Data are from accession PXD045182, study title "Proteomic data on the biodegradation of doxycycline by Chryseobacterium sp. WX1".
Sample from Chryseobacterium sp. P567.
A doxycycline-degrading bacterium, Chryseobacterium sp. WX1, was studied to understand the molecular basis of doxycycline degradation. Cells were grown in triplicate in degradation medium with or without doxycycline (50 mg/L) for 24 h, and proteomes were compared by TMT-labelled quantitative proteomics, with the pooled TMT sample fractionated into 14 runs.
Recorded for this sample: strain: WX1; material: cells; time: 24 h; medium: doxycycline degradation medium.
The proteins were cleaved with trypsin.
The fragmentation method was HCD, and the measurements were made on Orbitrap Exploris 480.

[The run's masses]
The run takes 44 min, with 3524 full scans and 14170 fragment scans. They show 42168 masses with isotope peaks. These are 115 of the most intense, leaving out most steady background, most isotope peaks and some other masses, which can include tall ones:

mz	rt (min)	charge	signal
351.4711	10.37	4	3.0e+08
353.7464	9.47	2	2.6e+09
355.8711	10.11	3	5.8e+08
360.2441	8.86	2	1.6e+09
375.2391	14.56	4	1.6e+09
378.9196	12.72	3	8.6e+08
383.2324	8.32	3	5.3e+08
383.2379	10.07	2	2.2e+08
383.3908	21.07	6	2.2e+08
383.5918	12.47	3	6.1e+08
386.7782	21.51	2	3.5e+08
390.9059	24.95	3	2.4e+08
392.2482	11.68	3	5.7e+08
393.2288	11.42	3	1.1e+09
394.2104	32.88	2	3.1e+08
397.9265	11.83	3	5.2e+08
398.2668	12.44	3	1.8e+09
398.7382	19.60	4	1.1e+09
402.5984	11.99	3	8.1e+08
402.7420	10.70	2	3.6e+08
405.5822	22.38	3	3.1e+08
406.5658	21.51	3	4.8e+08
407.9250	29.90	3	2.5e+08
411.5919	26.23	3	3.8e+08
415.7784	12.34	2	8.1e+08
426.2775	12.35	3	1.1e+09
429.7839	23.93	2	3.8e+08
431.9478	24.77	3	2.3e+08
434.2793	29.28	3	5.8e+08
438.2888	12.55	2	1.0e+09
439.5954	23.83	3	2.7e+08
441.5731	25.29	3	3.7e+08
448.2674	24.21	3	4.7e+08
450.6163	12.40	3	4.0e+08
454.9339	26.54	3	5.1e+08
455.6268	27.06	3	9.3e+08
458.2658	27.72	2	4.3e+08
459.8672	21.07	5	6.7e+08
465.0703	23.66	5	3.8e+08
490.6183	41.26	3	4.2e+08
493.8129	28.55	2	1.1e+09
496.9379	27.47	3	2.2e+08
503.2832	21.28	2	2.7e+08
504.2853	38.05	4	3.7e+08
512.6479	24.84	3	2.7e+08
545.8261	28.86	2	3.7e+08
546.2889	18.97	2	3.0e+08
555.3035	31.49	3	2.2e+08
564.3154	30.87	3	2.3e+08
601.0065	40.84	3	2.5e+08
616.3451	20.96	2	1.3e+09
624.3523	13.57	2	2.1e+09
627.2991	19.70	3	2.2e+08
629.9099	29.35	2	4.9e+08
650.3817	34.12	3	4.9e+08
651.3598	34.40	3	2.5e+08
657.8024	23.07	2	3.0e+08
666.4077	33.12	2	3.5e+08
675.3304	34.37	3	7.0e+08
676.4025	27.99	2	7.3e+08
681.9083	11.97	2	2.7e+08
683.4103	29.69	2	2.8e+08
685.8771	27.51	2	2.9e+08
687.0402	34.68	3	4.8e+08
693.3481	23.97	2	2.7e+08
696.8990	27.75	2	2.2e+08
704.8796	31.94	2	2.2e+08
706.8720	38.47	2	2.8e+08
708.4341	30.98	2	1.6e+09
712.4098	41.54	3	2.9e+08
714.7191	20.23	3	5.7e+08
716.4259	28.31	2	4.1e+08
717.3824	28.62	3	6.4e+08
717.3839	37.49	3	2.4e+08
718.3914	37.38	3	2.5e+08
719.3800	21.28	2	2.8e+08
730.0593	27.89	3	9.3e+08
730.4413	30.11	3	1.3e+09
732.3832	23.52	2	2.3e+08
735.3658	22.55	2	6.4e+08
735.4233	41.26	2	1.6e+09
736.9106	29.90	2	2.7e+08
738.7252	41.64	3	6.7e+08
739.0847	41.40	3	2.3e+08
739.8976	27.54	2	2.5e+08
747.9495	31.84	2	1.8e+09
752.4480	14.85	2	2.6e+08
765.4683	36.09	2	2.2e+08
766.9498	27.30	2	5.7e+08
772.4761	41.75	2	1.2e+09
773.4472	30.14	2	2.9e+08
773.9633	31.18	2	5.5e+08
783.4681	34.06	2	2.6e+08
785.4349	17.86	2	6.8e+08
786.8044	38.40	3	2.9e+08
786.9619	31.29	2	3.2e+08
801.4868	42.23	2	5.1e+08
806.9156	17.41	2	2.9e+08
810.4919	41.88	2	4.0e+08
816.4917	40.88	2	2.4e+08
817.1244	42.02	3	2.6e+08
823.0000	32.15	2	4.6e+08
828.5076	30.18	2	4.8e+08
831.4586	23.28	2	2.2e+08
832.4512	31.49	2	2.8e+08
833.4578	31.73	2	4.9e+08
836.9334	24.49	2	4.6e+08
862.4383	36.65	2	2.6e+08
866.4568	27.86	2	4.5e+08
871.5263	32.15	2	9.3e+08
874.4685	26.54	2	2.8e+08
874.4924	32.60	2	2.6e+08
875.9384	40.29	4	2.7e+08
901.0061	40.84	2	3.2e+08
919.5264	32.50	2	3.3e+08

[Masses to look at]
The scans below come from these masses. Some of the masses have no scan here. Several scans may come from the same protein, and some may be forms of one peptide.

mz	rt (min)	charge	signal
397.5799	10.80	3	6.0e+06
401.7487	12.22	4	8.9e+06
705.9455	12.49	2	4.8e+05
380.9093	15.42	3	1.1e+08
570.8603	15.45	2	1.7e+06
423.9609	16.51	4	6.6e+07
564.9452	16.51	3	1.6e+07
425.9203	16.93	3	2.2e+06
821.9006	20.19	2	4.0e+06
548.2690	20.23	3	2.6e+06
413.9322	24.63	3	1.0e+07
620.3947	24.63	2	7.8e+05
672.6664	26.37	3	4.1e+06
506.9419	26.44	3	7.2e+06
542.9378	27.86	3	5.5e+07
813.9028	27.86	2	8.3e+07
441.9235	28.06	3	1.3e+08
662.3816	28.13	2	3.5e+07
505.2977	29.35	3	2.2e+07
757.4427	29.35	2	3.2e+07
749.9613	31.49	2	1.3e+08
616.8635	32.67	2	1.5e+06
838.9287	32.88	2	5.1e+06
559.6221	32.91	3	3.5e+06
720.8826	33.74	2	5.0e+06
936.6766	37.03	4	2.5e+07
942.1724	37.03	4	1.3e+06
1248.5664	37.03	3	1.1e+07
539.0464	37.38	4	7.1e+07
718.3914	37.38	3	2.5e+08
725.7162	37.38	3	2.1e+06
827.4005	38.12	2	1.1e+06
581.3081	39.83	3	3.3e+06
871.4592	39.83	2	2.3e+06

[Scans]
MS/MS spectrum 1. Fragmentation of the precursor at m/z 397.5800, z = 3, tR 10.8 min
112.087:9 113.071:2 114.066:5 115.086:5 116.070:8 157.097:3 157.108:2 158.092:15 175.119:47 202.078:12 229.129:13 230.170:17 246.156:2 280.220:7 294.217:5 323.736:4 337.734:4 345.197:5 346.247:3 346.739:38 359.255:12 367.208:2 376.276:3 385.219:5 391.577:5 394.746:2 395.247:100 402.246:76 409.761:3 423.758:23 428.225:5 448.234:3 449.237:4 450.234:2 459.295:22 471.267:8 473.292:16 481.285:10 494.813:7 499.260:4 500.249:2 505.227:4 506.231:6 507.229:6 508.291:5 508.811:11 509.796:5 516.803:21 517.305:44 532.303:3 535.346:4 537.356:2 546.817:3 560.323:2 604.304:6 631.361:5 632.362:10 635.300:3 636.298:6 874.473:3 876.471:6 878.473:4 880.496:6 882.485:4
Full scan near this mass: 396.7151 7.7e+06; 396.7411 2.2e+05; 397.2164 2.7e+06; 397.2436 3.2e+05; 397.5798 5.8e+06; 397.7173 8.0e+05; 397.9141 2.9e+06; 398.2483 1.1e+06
Fragment matches: 112.087 is Imm-R-NH3 | 157.097 is int GV | 157.108 is y1-H2O | 158.092 is y1-NH3 | 175.119 is y1 | 229.129 is y2-NH3 | 230.170 is intact tag | 246.156 is y2 | 294.217 is b1++ | 337.734 is b2++ | 385.219 is y4-NH3 | 391.577 is precursor-H2O+++ | 395.247 is b3++ | 402.246 is y4 | 423.758 is b4++ | 473.292 is b5++ | 500.249 is y5-NH3 | 508.811 is b6++ | 604.304 is y6
First choice: [TMT6plex]-K[TMT6plex]SN[Deamidated]GVAR [confident]

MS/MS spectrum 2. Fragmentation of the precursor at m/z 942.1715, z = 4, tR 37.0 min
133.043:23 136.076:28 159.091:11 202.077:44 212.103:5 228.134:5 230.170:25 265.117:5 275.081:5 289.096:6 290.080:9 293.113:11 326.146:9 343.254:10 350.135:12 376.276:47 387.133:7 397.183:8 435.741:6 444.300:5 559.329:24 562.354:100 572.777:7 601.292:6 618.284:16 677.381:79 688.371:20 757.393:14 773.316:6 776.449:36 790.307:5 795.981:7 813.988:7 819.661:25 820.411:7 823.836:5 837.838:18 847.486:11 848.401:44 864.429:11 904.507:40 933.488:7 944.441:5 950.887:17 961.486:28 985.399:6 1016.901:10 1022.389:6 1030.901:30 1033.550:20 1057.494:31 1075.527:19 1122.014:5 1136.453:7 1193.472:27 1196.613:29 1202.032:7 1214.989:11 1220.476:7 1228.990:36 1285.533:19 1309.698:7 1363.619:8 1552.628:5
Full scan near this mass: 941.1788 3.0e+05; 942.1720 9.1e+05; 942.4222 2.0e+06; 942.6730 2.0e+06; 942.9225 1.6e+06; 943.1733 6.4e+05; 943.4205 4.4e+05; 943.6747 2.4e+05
Fragment matches: no ion series assigned
First choice: unknown

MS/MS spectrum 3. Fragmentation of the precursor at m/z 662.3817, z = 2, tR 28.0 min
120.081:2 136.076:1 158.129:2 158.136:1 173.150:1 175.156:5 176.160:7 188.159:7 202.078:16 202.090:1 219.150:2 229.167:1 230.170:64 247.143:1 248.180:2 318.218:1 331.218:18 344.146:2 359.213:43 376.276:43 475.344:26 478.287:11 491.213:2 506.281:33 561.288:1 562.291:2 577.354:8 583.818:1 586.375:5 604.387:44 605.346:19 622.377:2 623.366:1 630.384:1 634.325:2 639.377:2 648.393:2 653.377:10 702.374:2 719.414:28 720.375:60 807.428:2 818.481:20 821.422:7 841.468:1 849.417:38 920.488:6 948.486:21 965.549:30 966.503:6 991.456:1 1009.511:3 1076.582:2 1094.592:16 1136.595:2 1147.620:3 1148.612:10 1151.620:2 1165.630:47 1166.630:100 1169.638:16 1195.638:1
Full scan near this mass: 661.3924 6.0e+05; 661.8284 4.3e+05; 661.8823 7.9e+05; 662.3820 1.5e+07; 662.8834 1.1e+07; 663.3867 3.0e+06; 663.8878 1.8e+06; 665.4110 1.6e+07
Fragment matches: 120.081 is Imm-F | 219.150 is int FV-CO | 230.170 is intact tag | 247.143 is int FV | 331.218 is a1 | 344.146 is int VDE | 359.213 is b1 | 376.276 is y1 | 475.344 is y2 | 478.287 is a2 | 491.213 is int FVDE | 506.281 is b2 | 577.354 is a3 | 586.375 is y3-H2O | 604.387 is y3 | 605.346 is b3 | 653.377 is precursor-H2O++ | 719.414 is y4 | 720.375 is b4 | 818.481 is y5 | 821.422 is a5 | 849.417 is b5 | 920.488 is a6 | 948.486 is b6 | 965.549 is y6
First choice: [TMT6plex]-EFVDEVK[TMT6plex] [fairly confident]

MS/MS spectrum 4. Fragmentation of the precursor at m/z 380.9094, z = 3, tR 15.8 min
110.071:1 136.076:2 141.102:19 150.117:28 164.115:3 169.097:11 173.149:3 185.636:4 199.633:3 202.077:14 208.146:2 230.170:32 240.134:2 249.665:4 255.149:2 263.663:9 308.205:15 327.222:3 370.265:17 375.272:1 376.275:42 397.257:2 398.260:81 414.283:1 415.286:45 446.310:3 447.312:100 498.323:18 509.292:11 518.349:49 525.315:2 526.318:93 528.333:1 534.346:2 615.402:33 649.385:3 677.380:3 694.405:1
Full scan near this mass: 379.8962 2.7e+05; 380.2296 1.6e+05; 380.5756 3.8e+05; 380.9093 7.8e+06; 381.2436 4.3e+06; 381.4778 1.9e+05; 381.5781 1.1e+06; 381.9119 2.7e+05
Fragment matches: 141.102 is int PA-CO | 169.097 is int PA | 230.170 is intact tag | 240.134 is int PAA | 308.205 is y4++ | 327.222 is b1 | 370.265 is a2 | 376.275 is y1 | 398.260 is b2 | 447.312 is y2 | 498.323 is a3 | 509.292 is b3-NH3 | 518.349 is y3 | 526.318 is b3 | 615.402 is y4 | 677.380 is b5-NH3 | 694.405 is b5
First choice: [TMT6plex]-PAQPAAK[TMT6plex] [confident]

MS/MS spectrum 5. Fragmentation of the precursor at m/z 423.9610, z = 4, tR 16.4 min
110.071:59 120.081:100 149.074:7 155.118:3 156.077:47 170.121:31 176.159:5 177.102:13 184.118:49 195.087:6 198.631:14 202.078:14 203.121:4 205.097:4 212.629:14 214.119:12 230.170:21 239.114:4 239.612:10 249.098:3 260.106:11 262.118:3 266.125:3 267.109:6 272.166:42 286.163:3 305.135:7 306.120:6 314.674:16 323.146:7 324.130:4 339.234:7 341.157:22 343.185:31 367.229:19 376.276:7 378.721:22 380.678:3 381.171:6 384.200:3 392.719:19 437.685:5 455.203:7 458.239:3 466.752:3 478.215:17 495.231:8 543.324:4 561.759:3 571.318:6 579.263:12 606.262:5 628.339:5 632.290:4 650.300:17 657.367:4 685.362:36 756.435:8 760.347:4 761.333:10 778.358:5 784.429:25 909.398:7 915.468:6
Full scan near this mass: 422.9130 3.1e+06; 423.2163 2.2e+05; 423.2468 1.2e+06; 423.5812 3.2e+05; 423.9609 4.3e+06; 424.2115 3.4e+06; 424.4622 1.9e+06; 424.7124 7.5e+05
Fragment matches: 110.071 is Imm-H | 120.081 is Imm-F | 156.077 is y1 | 177.102 is int GF-CO | 184.118 is b1++ | 195.087 is int HG | 205.097 is int GF | 212.629 is b2++ | 214.119 is int GGV | 230.170 is intact tag | 239.114 is int TH | 239.612 is y4++ | 260.106 is int MQ | 262.118 is int GFG | 266.125 is y2-H2O | 267.109 is y2-NH3 | 286.163 is b3++ | 314.674 is b4++ | 323.146 is y3-H2O | 324.130 is y3-NH3 | 339.234 is a1 | 341.157 is y3 | 343.185 is b5++ | 367.229 is b1 | 380.678 is y7-H2O++ | 381.171 is y7-NH3++ | 392.719 is b6++ | 455.203 is y8++ | 458.239 is b7++ | 478.215 is y4 | 543.324 is a3 | 561.759 is y11++ | 571.318 is b3 | 579.263 is y5 | 628.339 is b4 | 632.290 is y6-H2O | 650.300 is y6 | 657.367 is a5 | 685.362 is b5 | 756.435 is a6 | 760.347 is y7-H2O | 761.333 is y7-NH3 | 778.358 is y7 | 784.429 is b6 | 909.398 is y8 | 915.468 is b7
First choice: [TMT6plex]-HGFGGVMQATHGQH [confident]

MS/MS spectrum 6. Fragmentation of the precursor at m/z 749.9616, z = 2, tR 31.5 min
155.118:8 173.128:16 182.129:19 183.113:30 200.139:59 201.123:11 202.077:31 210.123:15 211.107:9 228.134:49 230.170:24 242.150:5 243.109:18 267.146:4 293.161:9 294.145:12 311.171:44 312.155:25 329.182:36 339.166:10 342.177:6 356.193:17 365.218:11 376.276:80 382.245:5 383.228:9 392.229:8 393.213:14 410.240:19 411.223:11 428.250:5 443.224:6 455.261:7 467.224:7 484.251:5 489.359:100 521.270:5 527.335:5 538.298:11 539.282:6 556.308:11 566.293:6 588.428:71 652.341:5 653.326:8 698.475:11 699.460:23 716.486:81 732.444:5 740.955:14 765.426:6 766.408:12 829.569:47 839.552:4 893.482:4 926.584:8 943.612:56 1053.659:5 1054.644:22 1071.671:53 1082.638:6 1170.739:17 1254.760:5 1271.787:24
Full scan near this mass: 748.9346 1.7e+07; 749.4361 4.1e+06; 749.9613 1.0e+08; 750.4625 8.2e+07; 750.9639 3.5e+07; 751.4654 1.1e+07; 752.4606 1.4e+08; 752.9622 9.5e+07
Fragment matches: 173.128 is int VT-CO | 183.113 is int VT-H2O | 200.139 is a2 | 201.123 is int VT | 210.123 is b2-H2O | 211.107 is b2-NH3 | 228.134 is b2 | 230.170 is intact tag | 242.150 is int LQ | 243.109 is int QN | 311.171 is b3-H2O | 312.155 is b3-NH3 | 329.182 is b3 | 342.177 is int VQN | 356.193 is int QNL | 376.276 is y1 | 410.240 is b4-H2O | 411.223 is b4-NH3 | 428.250 is b4 | 443.224 is int TVQN | 455.261 is int VQNL | 484.251 is int QNLQ | 489.359 is y2 | 538.298 is b5-H2O | 539.282 is b5-NH3 | 556.308 is b5 | 588.428 is y3 | 652.341 is b6-H2O | 653.326 is b6-NH3 | 698.475 is y4-H2O | 699.460 is y4-NH3 | 716.486 is y4 | 740.955 is precursor-H2O++ | 765.426 is b7-H2O | 766.408 is b7-NH3 | 829.569 is y5 | 893.482 is b8-H2O | 926.584 is y6-NH3 | 943.612 is y6 | 1054.644 is y7-NH3 | 1071.671 is y7 | 1170.739 is y8 | 1254.760 is y9-NH3 | 1271.787 is y9
First choice: QVTVQNLQVLK[TMT6plex] [confident]

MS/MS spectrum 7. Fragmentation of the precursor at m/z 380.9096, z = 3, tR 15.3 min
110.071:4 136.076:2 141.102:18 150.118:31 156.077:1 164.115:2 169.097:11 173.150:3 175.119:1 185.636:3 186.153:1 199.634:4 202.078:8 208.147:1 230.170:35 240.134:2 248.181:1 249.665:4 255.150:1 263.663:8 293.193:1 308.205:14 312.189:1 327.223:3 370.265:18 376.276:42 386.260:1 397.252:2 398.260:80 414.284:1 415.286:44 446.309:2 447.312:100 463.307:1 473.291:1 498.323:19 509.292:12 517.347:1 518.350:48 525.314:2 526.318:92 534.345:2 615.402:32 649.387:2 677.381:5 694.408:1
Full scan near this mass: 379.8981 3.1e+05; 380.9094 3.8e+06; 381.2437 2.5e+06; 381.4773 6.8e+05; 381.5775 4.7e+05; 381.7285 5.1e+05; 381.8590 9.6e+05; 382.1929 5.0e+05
The same precursor as scan 4. Shared peaks include that scan's b2, b3, b5, y1, y2, y3, y4 and y4++.
Fragment matches: 141.102 is int PA-CO | 169.097 is int PA | 230.170 is intact tag | 240.134 is int PAA | 308.205 is y4++ | 327.223 is b1 | 370.265 is a2 | 376.276 is y1 | 398.260 is b2 | 447.312 is y2 | 498.323 is a3 | 509.292 is b3-NH3 | 518.350 is y3 | 526.318 is b3 | 615.402 is y4 | 677.381 is b5-NH3 | 694.408 is b5
First choice: [TMT6plex]-PAQPAAK[TMT6plex] [confident]

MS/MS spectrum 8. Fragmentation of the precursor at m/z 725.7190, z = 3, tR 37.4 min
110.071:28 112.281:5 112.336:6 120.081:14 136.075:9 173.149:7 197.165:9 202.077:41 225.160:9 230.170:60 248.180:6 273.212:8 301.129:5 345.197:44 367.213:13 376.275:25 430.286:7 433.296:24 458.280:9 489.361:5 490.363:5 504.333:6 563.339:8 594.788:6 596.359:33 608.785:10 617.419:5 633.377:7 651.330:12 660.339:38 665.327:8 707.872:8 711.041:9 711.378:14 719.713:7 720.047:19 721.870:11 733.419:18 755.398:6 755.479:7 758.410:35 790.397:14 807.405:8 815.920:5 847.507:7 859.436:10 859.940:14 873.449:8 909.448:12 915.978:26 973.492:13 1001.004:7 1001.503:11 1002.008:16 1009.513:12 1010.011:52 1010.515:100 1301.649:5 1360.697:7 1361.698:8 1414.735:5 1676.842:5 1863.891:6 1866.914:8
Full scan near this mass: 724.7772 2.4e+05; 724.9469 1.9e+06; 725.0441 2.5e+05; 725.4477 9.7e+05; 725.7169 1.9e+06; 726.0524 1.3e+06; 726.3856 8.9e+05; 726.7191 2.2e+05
Fragment matches: no ion series assigned
First choice: unidentified

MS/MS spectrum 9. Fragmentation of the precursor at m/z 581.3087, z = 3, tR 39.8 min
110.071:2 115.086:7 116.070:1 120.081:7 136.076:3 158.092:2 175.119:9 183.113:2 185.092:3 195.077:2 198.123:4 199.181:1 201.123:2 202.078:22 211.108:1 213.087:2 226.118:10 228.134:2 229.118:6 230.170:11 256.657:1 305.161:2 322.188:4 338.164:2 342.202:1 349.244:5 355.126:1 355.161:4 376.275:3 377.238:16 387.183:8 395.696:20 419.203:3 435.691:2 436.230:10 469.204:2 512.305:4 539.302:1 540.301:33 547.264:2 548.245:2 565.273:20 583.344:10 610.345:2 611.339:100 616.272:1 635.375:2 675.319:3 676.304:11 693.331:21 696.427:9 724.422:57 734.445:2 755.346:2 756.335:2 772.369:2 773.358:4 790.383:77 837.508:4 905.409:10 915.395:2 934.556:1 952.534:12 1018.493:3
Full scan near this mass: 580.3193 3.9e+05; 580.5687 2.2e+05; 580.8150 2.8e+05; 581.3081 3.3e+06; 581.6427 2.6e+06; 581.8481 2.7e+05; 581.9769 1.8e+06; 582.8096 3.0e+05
Fragment matches: 120.081 is Imm-F | 136.076 is Imm-Y | 158.092 is y1-NH3 | 175.119 is y1 | 185.092 is int DP-CO | 198.123 is int PQ-CO | 201.123 is int ID-CO | 213.087 is int DP | 226.118 is int PQ | 229.118 is int ID | 230.170 is intact tag | 305.161 is y2-NH3 | 322.188 is y2 | 338.164 is y5-H2O++ | 342.202 is int IID | 349.244 is a1 | 355.161 is int PQE | 377.238 is b1 | 387.183 is y6-NH3++ | 395.696 is y6++ | 419.203 is y3-NH3 | 436.230 is y3 | 469.204 is int PQEN | 512.305 is a2 | 540.301 is b2 | 547.264 is y4-H2O | 548.245 is y4-NH3 | 565.273 is y4 | 583.344 is a3 | 611.339 is b3 | 616.272 is int PQENF | 675.319 is y5-H2O | 676.304 is y5-NH3 | 693.331 is y5 | 696.427 is a4 | 724.422 is b4 | 772.369 is y6-H2O | 773.358 is y6-NH3 | 790.383 is y6 | 837.508 is b5 | 905.409 is y7 | 952.534 is b6 | 1018.493 is y8
First choice: [TMT6plex]-FYAIIDPQENFR [confident]

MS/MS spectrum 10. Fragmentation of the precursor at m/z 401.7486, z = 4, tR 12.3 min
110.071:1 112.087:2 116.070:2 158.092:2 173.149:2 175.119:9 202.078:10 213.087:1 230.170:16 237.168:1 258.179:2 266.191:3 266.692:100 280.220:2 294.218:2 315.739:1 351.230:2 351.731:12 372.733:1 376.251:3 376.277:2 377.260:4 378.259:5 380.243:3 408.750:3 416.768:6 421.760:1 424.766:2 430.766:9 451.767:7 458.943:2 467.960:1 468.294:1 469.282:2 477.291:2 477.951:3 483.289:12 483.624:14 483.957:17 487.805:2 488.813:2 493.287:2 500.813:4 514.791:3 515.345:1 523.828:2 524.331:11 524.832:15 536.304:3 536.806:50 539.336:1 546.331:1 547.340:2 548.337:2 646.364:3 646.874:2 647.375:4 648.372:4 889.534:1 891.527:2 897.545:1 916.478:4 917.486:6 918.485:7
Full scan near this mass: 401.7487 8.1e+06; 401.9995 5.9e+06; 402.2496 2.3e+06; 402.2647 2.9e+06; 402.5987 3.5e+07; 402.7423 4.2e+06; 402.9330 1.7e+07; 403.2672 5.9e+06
Fragment matches: 112.087 is Imm-R-NH3 | 158.092 is y1-NH3 | 175.119 is y1 | 213.087 is int PD | 230.170 is intact tag | 258.179 is y2-NH3++ | 266.692 is y2++ | 294.218 is b1++ | 351.731 is b2++ | 372.733 is y4++ | 380.243 is b3++ | 421.760 is b4-H2O++ | 430.766 is b4++ | 451.767 is y6++ | 477.291 is b7+++ | 536.806 is b6++
First choice: [TMT6plex]-K[TMT6plex]DGTPDK[TMT6plex]R [confident]

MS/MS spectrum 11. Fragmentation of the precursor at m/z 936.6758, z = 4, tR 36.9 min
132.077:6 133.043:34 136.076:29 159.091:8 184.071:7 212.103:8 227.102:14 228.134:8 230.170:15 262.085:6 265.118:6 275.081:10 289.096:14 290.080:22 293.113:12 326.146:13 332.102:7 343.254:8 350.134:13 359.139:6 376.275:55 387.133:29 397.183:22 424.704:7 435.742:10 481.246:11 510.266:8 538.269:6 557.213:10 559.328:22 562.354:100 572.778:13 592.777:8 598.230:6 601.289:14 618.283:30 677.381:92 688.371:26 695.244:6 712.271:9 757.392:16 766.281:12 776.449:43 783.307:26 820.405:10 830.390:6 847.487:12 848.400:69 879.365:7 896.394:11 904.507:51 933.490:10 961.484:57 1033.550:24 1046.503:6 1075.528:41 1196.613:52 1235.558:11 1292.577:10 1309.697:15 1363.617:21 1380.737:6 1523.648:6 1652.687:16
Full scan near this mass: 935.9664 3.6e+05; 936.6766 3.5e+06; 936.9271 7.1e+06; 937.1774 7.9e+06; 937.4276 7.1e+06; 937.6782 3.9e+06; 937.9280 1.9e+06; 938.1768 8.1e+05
Fragment matches: 133.043 is Imm-C(cam) | 136.076 is Imm-Y | 159.091 is Imm-W | 212.103 is int PN | 227.102 is int EP | 228.134 is int IN | 230.170 is intact tag | 262.085 is int EC[Carbamidomethyl]-CO | 265.118 is int YE-CO | 275.081 is int NC[Carbamidomethyl] | 289.096 is int C[Carbamidomethyl]GA | 290.080 is int EC[Carbamidomethyl] | 293.113 is int YE | 326.146 is int PNN | 332.102 is int NC[Carbamidomethyl]G | 343.254 is b1 | 350.134 is int YEG | 376.275 is y1 | 387.133 is int C[Carbamidomethyl]EP | 397.183 is int PNNA | 510.266 is int PNNAI | 559.328 is b3 | 562.354 is y2 | 598.230 is int PEC[Carbamidomethyl]PN | 677.381 is y3 | 688.371 is b4 | 712.271 is int PEC[Carbamidomethyl]PNN | 776.449 is y4 | 820.405 is a5 | 830.390 is b5-H2O | 847.487 is y5 | 848.400 is b5 | 904.507 is y6 | 933.490 is a6 | 961.484 is b6 | 1033.550 is y7 | 1046.503 is y16++ | 1075.528 is b7 | 1196.613 is y8 | 1235.558 is b8 | 1292.577 is b9 | 1309.697 is y9 | 1363.617 is b10 | 1380.737 is y10 | 1523.648 is b11 | 1652.687 is b12
First choice: [TMT6plex]-ITDEC[Carbamidomethyl]INC[Carbamidomethyl]GAC[Carbamidomethyl]EPEC[Carbamidomethyl]PNNAIYEGAVDWK[TMT6plex] [confident]

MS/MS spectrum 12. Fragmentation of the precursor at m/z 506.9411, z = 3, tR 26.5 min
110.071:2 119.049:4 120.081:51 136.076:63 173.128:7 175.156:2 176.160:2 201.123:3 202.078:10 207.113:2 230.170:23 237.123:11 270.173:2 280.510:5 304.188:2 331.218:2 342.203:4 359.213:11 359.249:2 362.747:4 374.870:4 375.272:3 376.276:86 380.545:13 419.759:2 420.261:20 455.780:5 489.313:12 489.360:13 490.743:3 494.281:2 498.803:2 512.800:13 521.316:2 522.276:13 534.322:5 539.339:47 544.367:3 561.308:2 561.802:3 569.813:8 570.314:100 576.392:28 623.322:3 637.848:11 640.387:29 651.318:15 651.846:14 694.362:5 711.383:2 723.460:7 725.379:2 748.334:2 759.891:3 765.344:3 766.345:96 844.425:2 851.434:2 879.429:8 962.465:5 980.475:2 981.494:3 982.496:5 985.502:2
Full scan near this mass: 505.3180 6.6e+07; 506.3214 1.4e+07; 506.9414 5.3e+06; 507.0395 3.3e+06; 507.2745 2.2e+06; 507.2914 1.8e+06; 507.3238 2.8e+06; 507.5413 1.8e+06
Fragment matches: 136.076 is Imm-Y | 230.170 is intact tag | 270.173 is y2++ | 331.218 is a1 | 359.213 is b1 | 359.249 is y1-NH3 | 376.276 is y1 | 494.281 is a2 | 522.276 is b2 | 539.339 is y2 | 623.322 is a3 | 640.387 is y3 | 651.318 is b3 | 748.334 is b4-H2O | 766.345 is b4 | 851.434 is a5 | 879.429 is b5 | 962.465 is b6-H2O | 980.475 is b6
First choice: [TMT6plex]-EYEDITYK[TMT6plex] [confident]

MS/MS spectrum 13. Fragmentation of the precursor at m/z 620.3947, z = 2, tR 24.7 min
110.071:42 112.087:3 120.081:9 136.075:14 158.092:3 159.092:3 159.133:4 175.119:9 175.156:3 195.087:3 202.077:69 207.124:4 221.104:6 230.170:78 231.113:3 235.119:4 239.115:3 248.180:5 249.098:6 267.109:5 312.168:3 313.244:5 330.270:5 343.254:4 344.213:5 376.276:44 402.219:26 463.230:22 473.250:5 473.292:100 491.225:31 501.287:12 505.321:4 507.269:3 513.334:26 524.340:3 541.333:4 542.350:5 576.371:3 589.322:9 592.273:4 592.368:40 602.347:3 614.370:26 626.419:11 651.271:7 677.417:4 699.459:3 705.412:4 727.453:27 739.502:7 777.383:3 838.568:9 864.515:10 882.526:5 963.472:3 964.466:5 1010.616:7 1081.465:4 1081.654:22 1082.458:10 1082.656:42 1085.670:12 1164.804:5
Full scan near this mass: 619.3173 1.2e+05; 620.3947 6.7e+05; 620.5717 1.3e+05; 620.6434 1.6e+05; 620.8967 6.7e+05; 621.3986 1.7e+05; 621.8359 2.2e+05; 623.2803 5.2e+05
Fragment matches: 110.071 is Imm-H | 230.170 is intact tag | 376.276 is y1 | 402.219 is b2 | 473.292 is a3 | 501.287 is b3 | 513.334 is y2 | 614.370 is b4 | 626.419 is y3 | 699.459 is a5 | 727.453 is b5 | 739.502 is y4 | 838.568 is y5 | 864.515 is b6
First choice: [TMT6plex]-GDVLLHK[TMT6plex] [fairly confident]

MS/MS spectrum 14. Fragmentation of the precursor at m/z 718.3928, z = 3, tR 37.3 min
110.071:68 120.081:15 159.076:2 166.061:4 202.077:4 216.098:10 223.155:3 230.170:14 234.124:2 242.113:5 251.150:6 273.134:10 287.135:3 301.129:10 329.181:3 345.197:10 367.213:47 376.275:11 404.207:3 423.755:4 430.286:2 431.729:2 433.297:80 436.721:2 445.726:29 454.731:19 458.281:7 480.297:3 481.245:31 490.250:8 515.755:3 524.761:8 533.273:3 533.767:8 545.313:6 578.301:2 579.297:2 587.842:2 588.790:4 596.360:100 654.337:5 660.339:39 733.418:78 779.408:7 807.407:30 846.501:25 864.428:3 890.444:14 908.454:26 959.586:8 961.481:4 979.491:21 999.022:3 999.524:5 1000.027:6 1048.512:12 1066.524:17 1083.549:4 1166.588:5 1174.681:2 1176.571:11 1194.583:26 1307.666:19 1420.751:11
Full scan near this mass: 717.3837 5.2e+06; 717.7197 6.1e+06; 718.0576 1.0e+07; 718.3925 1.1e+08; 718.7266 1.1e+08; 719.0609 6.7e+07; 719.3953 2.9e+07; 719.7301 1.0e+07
Fragment matches: 110.071 is Imm-H | 120.081 is Imm-F | 159.076 is int AS | 216.098 is int SQ | 223.155 is int IH-CO | 230.170 is intact tag | 251.150 is int IH | 273.134 is int HY-CO | 287.135 is int ASQ | 301.129 is int HY | 329.181 is int SQL | 345.197 is b1 | 367.213 is y4++ | 376.275 is y1 | 423.755 is y5++ | 430.286 is a2 | 433.297 is y2 | 458.281 is b2 | 480.297 is y6++ | 545.313 is b3 | 587.842 is y8++ | 596.360 is y3 | 660.339 is b4 | 733.418 is y4 | 779.408 is b12++ | 807.407 is b5 | 846.501 is y5 | 890.444 is b6-H2O | 908.454 is b6 | 959.586 is y6 | 961.481 is b7-H2O | 979.491 is b7 | 1048.512 is b8-H2O | 1066.524 is b8 | 1166.588 is a9 | 1174.681 is y8 | 1176.571 is b9-H2O | 1194.583 is b9 | 1307.666 is b10 | 1420.751 is b11
First choice: [TMT6plex]-DISDFTASQLIHYGK[TMT6plex] [confident]

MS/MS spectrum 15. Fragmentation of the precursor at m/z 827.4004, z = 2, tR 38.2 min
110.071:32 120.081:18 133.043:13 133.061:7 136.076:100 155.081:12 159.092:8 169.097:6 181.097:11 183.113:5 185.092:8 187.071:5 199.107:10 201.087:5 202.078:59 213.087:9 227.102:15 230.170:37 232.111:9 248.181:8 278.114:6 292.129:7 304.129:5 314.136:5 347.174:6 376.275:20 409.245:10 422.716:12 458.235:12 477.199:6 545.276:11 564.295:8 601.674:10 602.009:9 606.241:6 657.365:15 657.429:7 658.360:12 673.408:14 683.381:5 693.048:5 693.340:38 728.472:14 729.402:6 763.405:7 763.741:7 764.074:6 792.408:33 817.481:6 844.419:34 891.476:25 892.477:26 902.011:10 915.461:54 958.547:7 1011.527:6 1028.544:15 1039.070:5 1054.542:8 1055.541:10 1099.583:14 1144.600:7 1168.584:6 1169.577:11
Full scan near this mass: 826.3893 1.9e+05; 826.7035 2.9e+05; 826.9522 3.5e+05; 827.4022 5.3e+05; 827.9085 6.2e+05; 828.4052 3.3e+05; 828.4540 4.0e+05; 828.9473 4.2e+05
Fragment matches: 133.043 is Imm-C(cam) | 133.061 is y1 | 136.076 is Imm-Y | 230.170 is intact tag | 545.276 is b3 | 658.360 is b4 | 729.402 is b5 | 844.419 is b6 | 915.461 is b7 | 1028.544 is b8 | 1099.583 is b9
First choice: [TMT6plex]-AEDIADAIAYC[Carbamidomethyl]VN [confident]

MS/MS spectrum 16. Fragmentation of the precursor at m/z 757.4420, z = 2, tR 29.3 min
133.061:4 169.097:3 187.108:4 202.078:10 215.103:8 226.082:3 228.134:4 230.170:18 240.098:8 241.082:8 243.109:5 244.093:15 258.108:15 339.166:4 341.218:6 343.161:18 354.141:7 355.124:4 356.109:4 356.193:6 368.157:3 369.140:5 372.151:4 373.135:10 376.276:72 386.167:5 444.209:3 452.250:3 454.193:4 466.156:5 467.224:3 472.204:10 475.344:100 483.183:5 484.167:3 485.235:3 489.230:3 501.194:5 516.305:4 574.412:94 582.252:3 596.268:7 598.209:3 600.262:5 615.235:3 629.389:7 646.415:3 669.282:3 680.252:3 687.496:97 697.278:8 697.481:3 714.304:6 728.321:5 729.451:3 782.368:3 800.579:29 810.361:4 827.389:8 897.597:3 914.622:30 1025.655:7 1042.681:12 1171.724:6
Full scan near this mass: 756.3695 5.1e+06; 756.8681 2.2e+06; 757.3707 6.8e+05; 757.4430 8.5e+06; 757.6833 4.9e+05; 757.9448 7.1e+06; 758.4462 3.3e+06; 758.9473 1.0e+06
Fragment matches: 187.108 is a2 | 215.103 is b2 | 228.134 is int NL | 230.170 is intact tag | 240.098 is int QE-H2O | 243.109 is int QN | 244.093 is int DQ | 258.108 is int QE | 341.218 is int NLL | 343.161 is b3 | 354.141 is int EQN-H2O | 355.124 is int DQE-H2O | 356.193 is int QNL | 368.157 is int QEQ-H2O | 372.151 is int EQN | 373.135 is int DQE | 376.276 is y1 | 386.167 is int QEQ | 444.209 is a4 | 454.193 is b4-H2O | 472.204 is b4 | 475.344 is y2 | 485.235 is int EQNL | 501.194 is int DQEQ | 574.412 is y3 | 582.252 is b5-H2O | 600.262 is b5 | 687.496 is y4 | 697.278 is b6-NH3 | 714.304 is b6 | 800.579 is y5 | 810.361 is b7-NH3 | 827.389 is b7 | 897.597 is y6-NH3 | 914.622 is y6 | 1025.655 is y7-NH3 | 1042.681 is y7 | 1171.724 is y8
First choice: VDQEQNLLVVK[TMT6plex] [confident]

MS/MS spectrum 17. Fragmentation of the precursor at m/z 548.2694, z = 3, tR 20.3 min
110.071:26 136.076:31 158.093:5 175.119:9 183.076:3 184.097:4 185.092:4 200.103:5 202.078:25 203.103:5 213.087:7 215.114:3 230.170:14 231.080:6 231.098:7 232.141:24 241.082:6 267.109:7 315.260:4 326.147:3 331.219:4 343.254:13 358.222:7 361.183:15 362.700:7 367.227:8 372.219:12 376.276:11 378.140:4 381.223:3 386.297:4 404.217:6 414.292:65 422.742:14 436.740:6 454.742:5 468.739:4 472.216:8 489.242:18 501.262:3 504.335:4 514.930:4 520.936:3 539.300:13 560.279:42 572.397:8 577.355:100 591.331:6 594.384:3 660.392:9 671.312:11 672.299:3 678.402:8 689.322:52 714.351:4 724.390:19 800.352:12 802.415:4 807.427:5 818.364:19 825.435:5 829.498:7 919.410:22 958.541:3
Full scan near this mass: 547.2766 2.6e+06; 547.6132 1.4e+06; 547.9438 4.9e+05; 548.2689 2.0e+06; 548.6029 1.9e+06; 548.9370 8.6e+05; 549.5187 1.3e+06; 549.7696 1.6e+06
Fragment matches: 136.076 is Imm-Y | 158.093 is y1-NH3 | 175.119 is y1 | 200.103 is int AQ | 203.103 is int TE-CO | 213.087 is int TE-H2O | 215.114 is y2-NH3 | 230.170 is intact tag | 231.098 is int TE | 232.141 is y2 | 315.260 is a1 | 343.254 is b1 | 361.183 is y3 | 386.297 is a2 | 414.292 is b2 | 472.216 is y4-NH3 | 489.242 is y4 | 560.279 is y5 | 577.355 is b3 | 660.392 is b4-CH4SO | 671.312 is y6-H2O | 672.299 is y6-NH3 | 689.322 is y6 | 724.390 is b4 | 800.352 is y7-H2O | 807.427 is b5-H2O | 818.364 is y7 | 825.435 is b5 | 919.410 is y8
First choice: [TMT6plex]-LAYM[Oxidation]TEEAQEGR [confident]

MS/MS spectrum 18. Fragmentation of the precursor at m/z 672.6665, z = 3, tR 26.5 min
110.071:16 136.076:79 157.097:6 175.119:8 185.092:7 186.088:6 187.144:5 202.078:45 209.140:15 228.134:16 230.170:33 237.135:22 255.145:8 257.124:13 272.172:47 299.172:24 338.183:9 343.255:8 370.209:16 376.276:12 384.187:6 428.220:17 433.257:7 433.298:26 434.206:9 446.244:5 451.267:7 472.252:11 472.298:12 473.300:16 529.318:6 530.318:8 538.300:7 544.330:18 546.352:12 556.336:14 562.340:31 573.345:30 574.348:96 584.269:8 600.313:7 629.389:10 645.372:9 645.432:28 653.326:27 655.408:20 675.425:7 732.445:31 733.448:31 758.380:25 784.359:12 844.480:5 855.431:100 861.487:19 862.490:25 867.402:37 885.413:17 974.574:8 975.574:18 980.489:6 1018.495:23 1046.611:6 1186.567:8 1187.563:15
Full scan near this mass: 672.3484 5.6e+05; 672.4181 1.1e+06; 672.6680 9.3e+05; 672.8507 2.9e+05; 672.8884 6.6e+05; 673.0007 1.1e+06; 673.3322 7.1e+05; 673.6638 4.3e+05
Fragment matches: 110.071 is Imm-H | 136.076 is Imm-Y | 157.097 is int PS-CO | 175.119 is y1 | 185.092 is int PS | 209.140 is a2 | 237.135 is b2 | 255.145 is y2-NH3 | 272.172 is y2 | 338.183 is b3 | 384.187 is y3-NH3 | 428.220 is y8++ | 433.257 is b4-H2O | 434.206 is b8-H2O++ | 451.267 is b4 | 472.252 is y4 | 538.300 is b5 | 584.269 is int PSAQAE | 600.313 is y5 | 653.326 is b6 | 758.380 is y7 | 784.359 is b7 | 855.431 is y8 | 867.402 is b8-H2O | 885.413 is b8 | 980.489 is b9-H2O | 1018.495 is y9
First choice: HVTISDMTIYPSAQAEPR [confident]

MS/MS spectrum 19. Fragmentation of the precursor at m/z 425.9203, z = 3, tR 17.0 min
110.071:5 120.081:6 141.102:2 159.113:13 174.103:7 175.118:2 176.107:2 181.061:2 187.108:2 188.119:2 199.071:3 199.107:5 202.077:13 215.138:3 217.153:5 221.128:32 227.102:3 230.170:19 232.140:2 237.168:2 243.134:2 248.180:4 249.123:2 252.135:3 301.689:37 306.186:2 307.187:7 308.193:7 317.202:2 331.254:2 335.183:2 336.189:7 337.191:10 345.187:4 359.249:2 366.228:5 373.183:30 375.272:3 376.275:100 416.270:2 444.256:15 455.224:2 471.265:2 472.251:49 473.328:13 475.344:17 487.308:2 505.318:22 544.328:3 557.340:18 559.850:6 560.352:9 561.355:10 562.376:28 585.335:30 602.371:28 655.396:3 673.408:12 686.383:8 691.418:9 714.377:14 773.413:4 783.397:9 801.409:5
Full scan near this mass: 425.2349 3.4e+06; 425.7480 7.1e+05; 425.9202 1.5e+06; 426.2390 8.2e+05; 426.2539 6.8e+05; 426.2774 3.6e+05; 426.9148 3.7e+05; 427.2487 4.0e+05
Fragment matches: 159.113 is int SV-CO | 187.108 is int SV | 215.138 is int LE-CO | 230.170 is intact tag | 243.134 is int LE | 345.187 is a3 | 359.249 is y1-NH3 | 373.183 is b3 | 376.275 is y1 | 444.256 is a4 | 455.224 is b4-NH3 | 472.251 is b4 | 475.344 is y2 | 557.340 is a5 | 562.376 is y3 | 585.335 is b5 | 673.408 is y4-H2O | 686.383 is a6 | 691.418 is y4 | 714.377 is b6 | 773.413 is a7 | 783.397 is b7-H2O | 801.409 is b7
First choice: RSEVLESVK[TMT6plex] [confident]

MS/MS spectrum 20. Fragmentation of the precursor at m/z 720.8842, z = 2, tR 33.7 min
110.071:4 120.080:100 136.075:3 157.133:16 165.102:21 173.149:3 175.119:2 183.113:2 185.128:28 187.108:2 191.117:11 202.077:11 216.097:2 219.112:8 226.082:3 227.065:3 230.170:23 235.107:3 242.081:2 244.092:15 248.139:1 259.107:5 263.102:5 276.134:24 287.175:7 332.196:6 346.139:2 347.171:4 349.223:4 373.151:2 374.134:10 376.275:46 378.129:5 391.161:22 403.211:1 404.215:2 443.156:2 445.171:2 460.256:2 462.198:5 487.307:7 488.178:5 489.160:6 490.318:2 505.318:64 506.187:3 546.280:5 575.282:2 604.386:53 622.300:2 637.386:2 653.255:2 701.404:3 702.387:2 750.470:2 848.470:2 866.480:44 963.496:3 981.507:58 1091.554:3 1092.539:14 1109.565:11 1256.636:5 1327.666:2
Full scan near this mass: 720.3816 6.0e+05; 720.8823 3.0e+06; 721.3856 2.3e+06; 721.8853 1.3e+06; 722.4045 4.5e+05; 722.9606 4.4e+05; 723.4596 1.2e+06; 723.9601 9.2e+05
Fragment matches: 120.080 is Imm-F | 157.133 is a2 | 185.128 is b2 | 191.117 is int AF-CO | 216.097 is int QD-CO | 219.112 is int AF | 230.170 is intact tag | 235.107 is int DF-CO | 244.092 is int QD | 248.139 is int FQ-CO | 263.102 is int DF | 276.134 is int FQ | 332.196 is b3 | 347.171 is int AFQ | 376.275 is y1 | 378.129 is int DFD | 391.161 is int FQD | 460.256 is b4 | 462.198 is int AFQD | 487.307 is y2-H2O | 505.318 is y2 | 506.187 is int QDFD | 546.280 is y7-H2O++ | 575.282 is b5 | 604.386 is y3 | 701.404 is y4-H2O | 702.387 is y4-NH3 | 848.470 is y5-H2O | 866.480 is y5 | 963.496 is y6-H2O | 981.507 is y6 | 1091.554 is y7-H2O | 1092.539 is y7-NH3 | 1109.565 is y7 | 1256.636 is y8 | 1327.666 is y9
First choice: IAFQDFDVEK[TMT6plex] [confident]

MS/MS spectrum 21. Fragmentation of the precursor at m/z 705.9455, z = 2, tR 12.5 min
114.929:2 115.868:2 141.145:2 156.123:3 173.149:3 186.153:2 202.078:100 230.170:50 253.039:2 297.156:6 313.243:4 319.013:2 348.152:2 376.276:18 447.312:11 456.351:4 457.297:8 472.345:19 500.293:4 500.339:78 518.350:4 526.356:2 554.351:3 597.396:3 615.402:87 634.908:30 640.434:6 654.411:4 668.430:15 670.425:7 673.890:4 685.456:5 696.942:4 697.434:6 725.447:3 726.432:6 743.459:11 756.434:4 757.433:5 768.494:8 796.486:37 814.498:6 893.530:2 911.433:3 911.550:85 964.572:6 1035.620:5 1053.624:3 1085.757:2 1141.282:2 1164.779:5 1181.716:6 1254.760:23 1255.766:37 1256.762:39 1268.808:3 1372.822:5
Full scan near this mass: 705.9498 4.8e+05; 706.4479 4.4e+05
Relative to scan 7, this peptide measures about 270.17 Da heavier. Shared peaks include scan 7's y1, y2, y3 and y4. Moved by the same mass: scan 7's b1 to 597.396 (b4 here), b2 to 668.430 (b5 here), b3 to 796.486 (b6 here), b5 to 964.572 (b8 here).
Fragment matches: 230.170 is intact tag | 297.156 is int PAQ | 376.276 is y1 | 447.312 is y2 | 472.345 is a3 | 500.339 is b3 | 518.350 is y3 | 526.356 is int AK[TMT6plex]P | 597.396 is b4 | 615.402 is y4 | 634.908 is y8++ | 640.434 is a5 | 654.411 is int K[TMT6plex]PAQ | 668.430 is b5 | 670.425 is y9++ | 696.942 is precursor-H2O++ | 697.434 is precursor-NH3++ | 726.432 is y5-NH3 | 743.459 is y5 | 768.494 is a6 | 796.486 is b6 | 814.498 is y6 | 911.550 is y7 | 964.572 is b8 | 1035.620 is b9 | 1268.808 is y8
First choice: AAK[TMT6plex]PAQPAAK[TMT6plex] [confident]

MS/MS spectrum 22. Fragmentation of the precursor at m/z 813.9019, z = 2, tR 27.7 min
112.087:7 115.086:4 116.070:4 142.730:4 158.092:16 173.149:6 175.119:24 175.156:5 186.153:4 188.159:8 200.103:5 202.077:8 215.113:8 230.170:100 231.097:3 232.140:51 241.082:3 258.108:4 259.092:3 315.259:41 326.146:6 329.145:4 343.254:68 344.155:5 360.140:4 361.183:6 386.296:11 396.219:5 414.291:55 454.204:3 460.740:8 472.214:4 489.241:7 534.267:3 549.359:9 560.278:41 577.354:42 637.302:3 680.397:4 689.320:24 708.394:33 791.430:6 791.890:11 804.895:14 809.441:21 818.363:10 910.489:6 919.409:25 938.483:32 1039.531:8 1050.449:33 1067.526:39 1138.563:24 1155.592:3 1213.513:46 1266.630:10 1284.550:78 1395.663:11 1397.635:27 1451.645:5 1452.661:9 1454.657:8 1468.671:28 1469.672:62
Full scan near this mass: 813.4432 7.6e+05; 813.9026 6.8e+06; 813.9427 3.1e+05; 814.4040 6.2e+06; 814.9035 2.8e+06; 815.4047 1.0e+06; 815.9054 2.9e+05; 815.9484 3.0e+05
Compared with scan 17, this peptide measures about 16.00 Da lighter. The peaks in common include that scan's y1, y2, y3, y4, y5, y6, y7 and y8. Moved by the same mass: scan 17's b4 to 708.394, b5 to 809.441.
Fragment matches: 112.087 is Imm-R-NH3 | 158.092 is y1-NH3 | 175.119 is y1 | 200.103 is int AQ | 215.113 is y2-NH3 | 230.170 is intact tag | 231.097 is int TE | 232.140 is y2 | 241.082 is int EE-H2O | 258.108 is int QE | 259.092 is int EE | 315.259 is a1 | 329.145 is int EAQ | 343.254 is b1 | 344.155 is y3-NH3 | 360.140 is int TEE | 361.183 is y3 | 386.296 is a2 | 414.291 is b2 | 472.214 is y4-NH3 | 489.241 is y4 | 549.359 is a3 | 560.278 is y5 | 577.354 is b3 | 680.397 is a4 | 689.320 is y6 | 708.394 is b4 | 791.430 is b5-H2O | 804.895 is precursor-H2O++ | 809.441 is b5 | 818.363 is y7 | 910.489 is a6 | 919.409 is y8 | 938.483 is b6 | 1039.531 is a7 | 1050.449 is y9 | 1067.526 is b7 | 1138.563 is b8 | 1213.513 is y10 | 1266.630 is b9 | 1284.550 is y11 | 1395.663 is b10
First choice: [TMT6plex]-LAYMTEEAQEGR [confident]

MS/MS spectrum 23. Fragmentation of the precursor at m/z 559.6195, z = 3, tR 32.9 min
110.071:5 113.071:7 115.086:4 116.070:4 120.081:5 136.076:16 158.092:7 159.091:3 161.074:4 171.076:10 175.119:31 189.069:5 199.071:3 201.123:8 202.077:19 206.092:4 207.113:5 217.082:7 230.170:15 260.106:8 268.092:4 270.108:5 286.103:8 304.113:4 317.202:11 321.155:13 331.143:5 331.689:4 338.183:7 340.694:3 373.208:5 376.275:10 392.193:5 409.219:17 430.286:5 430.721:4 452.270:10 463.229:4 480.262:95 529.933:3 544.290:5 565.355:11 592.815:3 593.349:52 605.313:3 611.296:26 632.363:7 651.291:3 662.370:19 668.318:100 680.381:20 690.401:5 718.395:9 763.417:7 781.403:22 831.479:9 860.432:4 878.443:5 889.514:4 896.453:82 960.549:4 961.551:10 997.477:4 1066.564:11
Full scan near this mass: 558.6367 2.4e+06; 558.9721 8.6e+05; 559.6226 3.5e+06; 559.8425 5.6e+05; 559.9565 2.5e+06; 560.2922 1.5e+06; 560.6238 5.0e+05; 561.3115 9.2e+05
Fragment matches: 136.076 is Imm-Y | 158.092 is y1-NH3 | 161.074 is int GM-CO | 175.119 is y1 | 189.069 is int GM | 199.071 is int TD-H2O | 201.123 is int IS | 217.082 is int TD | 230.170 is intact tag | 260.106 is int GMA | 286.103 is int STD-H2O | 304.113 is int STD | 317.202 is b1 | 321.155 is y2-NH3 | 331.143 is int GMAA | 338.183 is y2 | 392.193 is y3-NH3 | 409.219 is y3 | 452.270 is a2 | 463.229 is y4-NH3 | 480.262 is b2 | 565.355 is a3 | 593.349 is b3 | 611.296 is y5 | 651.291 is y6-NH3 | 662.370 is b4-H2O | 668.318 is y6 | 680.381 is b4 | 763.417 is b5-H2O | 781.403 is y7 | 878.443 is b6-H2O | 896.453 is b6 | 997.477 is y9 | 1066.564 is b8
First choice: [TMT6plex]-SYISTDLGMAAYR [confident]

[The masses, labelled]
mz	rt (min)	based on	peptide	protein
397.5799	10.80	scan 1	[TMT6plex]-K[TMT6plex]SN[Deamidated]GVAR	menB
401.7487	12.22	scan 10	[TMT6plex]-K[TMT6plex]DGTPDK[TMT6plex]R	Uncharacterized protein (A0A411DRC1)
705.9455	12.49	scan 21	AAK[TMT6plex]PAQPAAK[TMT6plex]	Uncharacterized protein (A0A411DRC1)
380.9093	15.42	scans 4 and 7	[TMT6plex]-PAQPAAK[TMT6plex]	Uncharacterized protein (A0A411DRC1)
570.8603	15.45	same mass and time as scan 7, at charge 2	[TMT6plex]-PAQPAAK[TMT6plex]	Uncharacterized protein (A0A411DRC1)
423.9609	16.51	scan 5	[TMT6plex]-HGFGGVMQATHGQH	rplC
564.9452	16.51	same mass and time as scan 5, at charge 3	[TMT6plex]-HGFGGVMQATHGQH	rplC
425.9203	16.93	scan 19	RSEVLESVK[TMT6plex]	SDR family NAD(P)-dependent oxidoreductase (A0A411DS69)
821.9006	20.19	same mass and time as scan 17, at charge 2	[TMT6plex]-LAYM[Oxidation]TEEAQEGR	menB
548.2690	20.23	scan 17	[TMT6plex]-LAYM[Oxidation]TEEAQEGR	menB
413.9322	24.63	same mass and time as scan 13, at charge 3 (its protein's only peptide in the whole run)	[TMT6plex]-GDVLLHK[TMT6plex]	dnaG (rests on one peptide)
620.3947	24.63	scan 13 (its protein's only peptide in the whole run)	[TMT6plex]-GDVLLHK[TMT6plex]	dnaG (rests on one peptide)
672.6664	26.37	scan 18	HVTISDMTIYPSAQAEPR	SDR family NAD(P)-dependent oxidoreductase (A0A411DS69)
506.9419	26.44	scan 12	[TMT6plex]-EYEDITYK[TMT6plex]	menB
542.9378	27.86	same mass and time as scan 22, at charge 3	[TMT6plex]-LAYMTEEAQEGR	menB
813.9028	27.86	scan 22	[TMT6plex]-LAYMTEEAQEGR	menB
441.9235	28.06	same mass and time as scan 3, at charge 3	[TMT6plex]-EFVDEVK[TMT6plex]	rplC
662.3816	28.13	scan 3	[TMT6plex]-EFVDEVK[TMT6plex]	rplC
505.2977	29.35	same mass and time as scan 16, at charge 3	VDQEQNLLVVK[TMT6plex]	rplC
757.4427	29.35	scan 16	VDQEQNLLVVK[TMT6plex]	rplC
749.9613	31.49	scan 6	QVTVQNLQVLK[TMT6plex]	rplC
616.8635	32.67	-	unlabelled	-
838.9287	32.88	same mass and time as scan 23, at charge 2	[TMT6plex]-SYISTDLGMAAYR	Alcaligin biosynthesis protein (A0A411DMM4)
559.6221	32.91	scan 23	[TMT6plex]-SYISTDLGMAAYR	Alcaligin biosynthesis protein (A0A411DMM4)
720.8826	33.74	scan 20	IAFQDFDVEK[TMT6plex]	Alcaligin biosynthesis protein (A0A411DMM4)
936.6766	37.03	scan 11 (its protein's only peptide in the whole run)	[TMT6plex]-ITDEC[Carbamidomethyl]INC[Carbamidomethyl]GAC[Carbamidomethyl]EPEC[Carbamidomethyl]PNNAIYEGAVDWK[TMT6plex]	4Fe-4S dicluster domain-containing protein (A0A1Z3VZB9) (rests on one peptide)
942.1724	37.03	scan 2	unlabelled	-
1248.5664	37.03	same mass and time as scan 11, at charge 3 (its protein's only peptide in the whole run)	[TMT6plex]-ITDEC[Carbamidomethyl]INC[Carbamidomethyl]GAC[Carbamidomethyl]EPEC[Carbamidomethyl]PNNAIYEGAVDWK[TMT6plex]	4Fe-4S dicluster domain-containing protein (A0A1Z3VZB9) (rests on one peptide)
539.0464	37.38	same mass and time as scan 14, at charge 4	[TMT6plex]-DISDFTASQLIHYGK[TMT6plex]	4-hydroxyproline epimerase (A0AAD0YRH1)
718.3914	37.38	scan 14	[TMT6plex]-DISDFTASQLIHYGK[TMT6plex]	4-hydroxyproline epimerase (A0AAD0YRH1)
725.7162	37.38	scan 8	unlabelled	-
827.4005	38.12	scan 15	[TMT6plex]-AEDIADAIAYC[Carbamidomethyl]VN	SDR family NAD(P)-dependent oxidoreductase (A0A411DS69)
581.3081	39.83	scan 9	[TMT6plex]-FYAIIDPQENFR	4-hydroxyproline epimerase (A0AAD0YRH1)
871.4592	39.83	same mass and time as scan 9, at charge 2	[TMT6plex]-FYAIIDPQENFR	4-hydroxyproline epimerase (A0AAD0YRH1)

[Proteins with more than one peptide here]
- Scans 1, 12, 17 and 22: 3 peptides of 1,4-dihydroxy-2-naphthoyl-CoA synthase (menB, A0A411DN19, Chryseobacterium indologenes). These scans cover residues 9-23 and 249-260 of its 278 residues.
- Scans 3, 5, 6 and 16: 4 peptides of Large ribosomal subunit protein uL3 (rplC, A0A411DNP4, Chryseobacterium indologenes). These scans cover residues 85-91, 125-138 and 170-191 of its 208 residues.
- Scans 4, 7, 10 and 21: 3 peptides of Uncharacterized protein (EU348_17480, A0A411DRC1, Chryseobacterium indologenes). These scans cover residues 56-65 and 68-75 of its 96 residues.
- Scans 9 and 14: 2 peptides of 4-hydroxyproline epimerase (EG352_03670, A0AAD0YRH1, Chryseobacterium indologenes). These scans cover residues 171-197 of its 332 residues.
- Scans 15, 18 and 19: 3 peptides of SDR family NAD(P)-dependent oxidoreductase (EU348_19190, A0A411DS69, Chryseobacterium indologenes). These scans cover residues 34-42, 211-223 and 227-244 of its 249 residues.
- Scans 20 and 23: 2 peptides of Alcaligin biosynthesis protein (EU348_10540, A0A411DMM4, Chryseobacterium indologenes). These scans cover residues 388-400 and 420-429 of its 438 residues.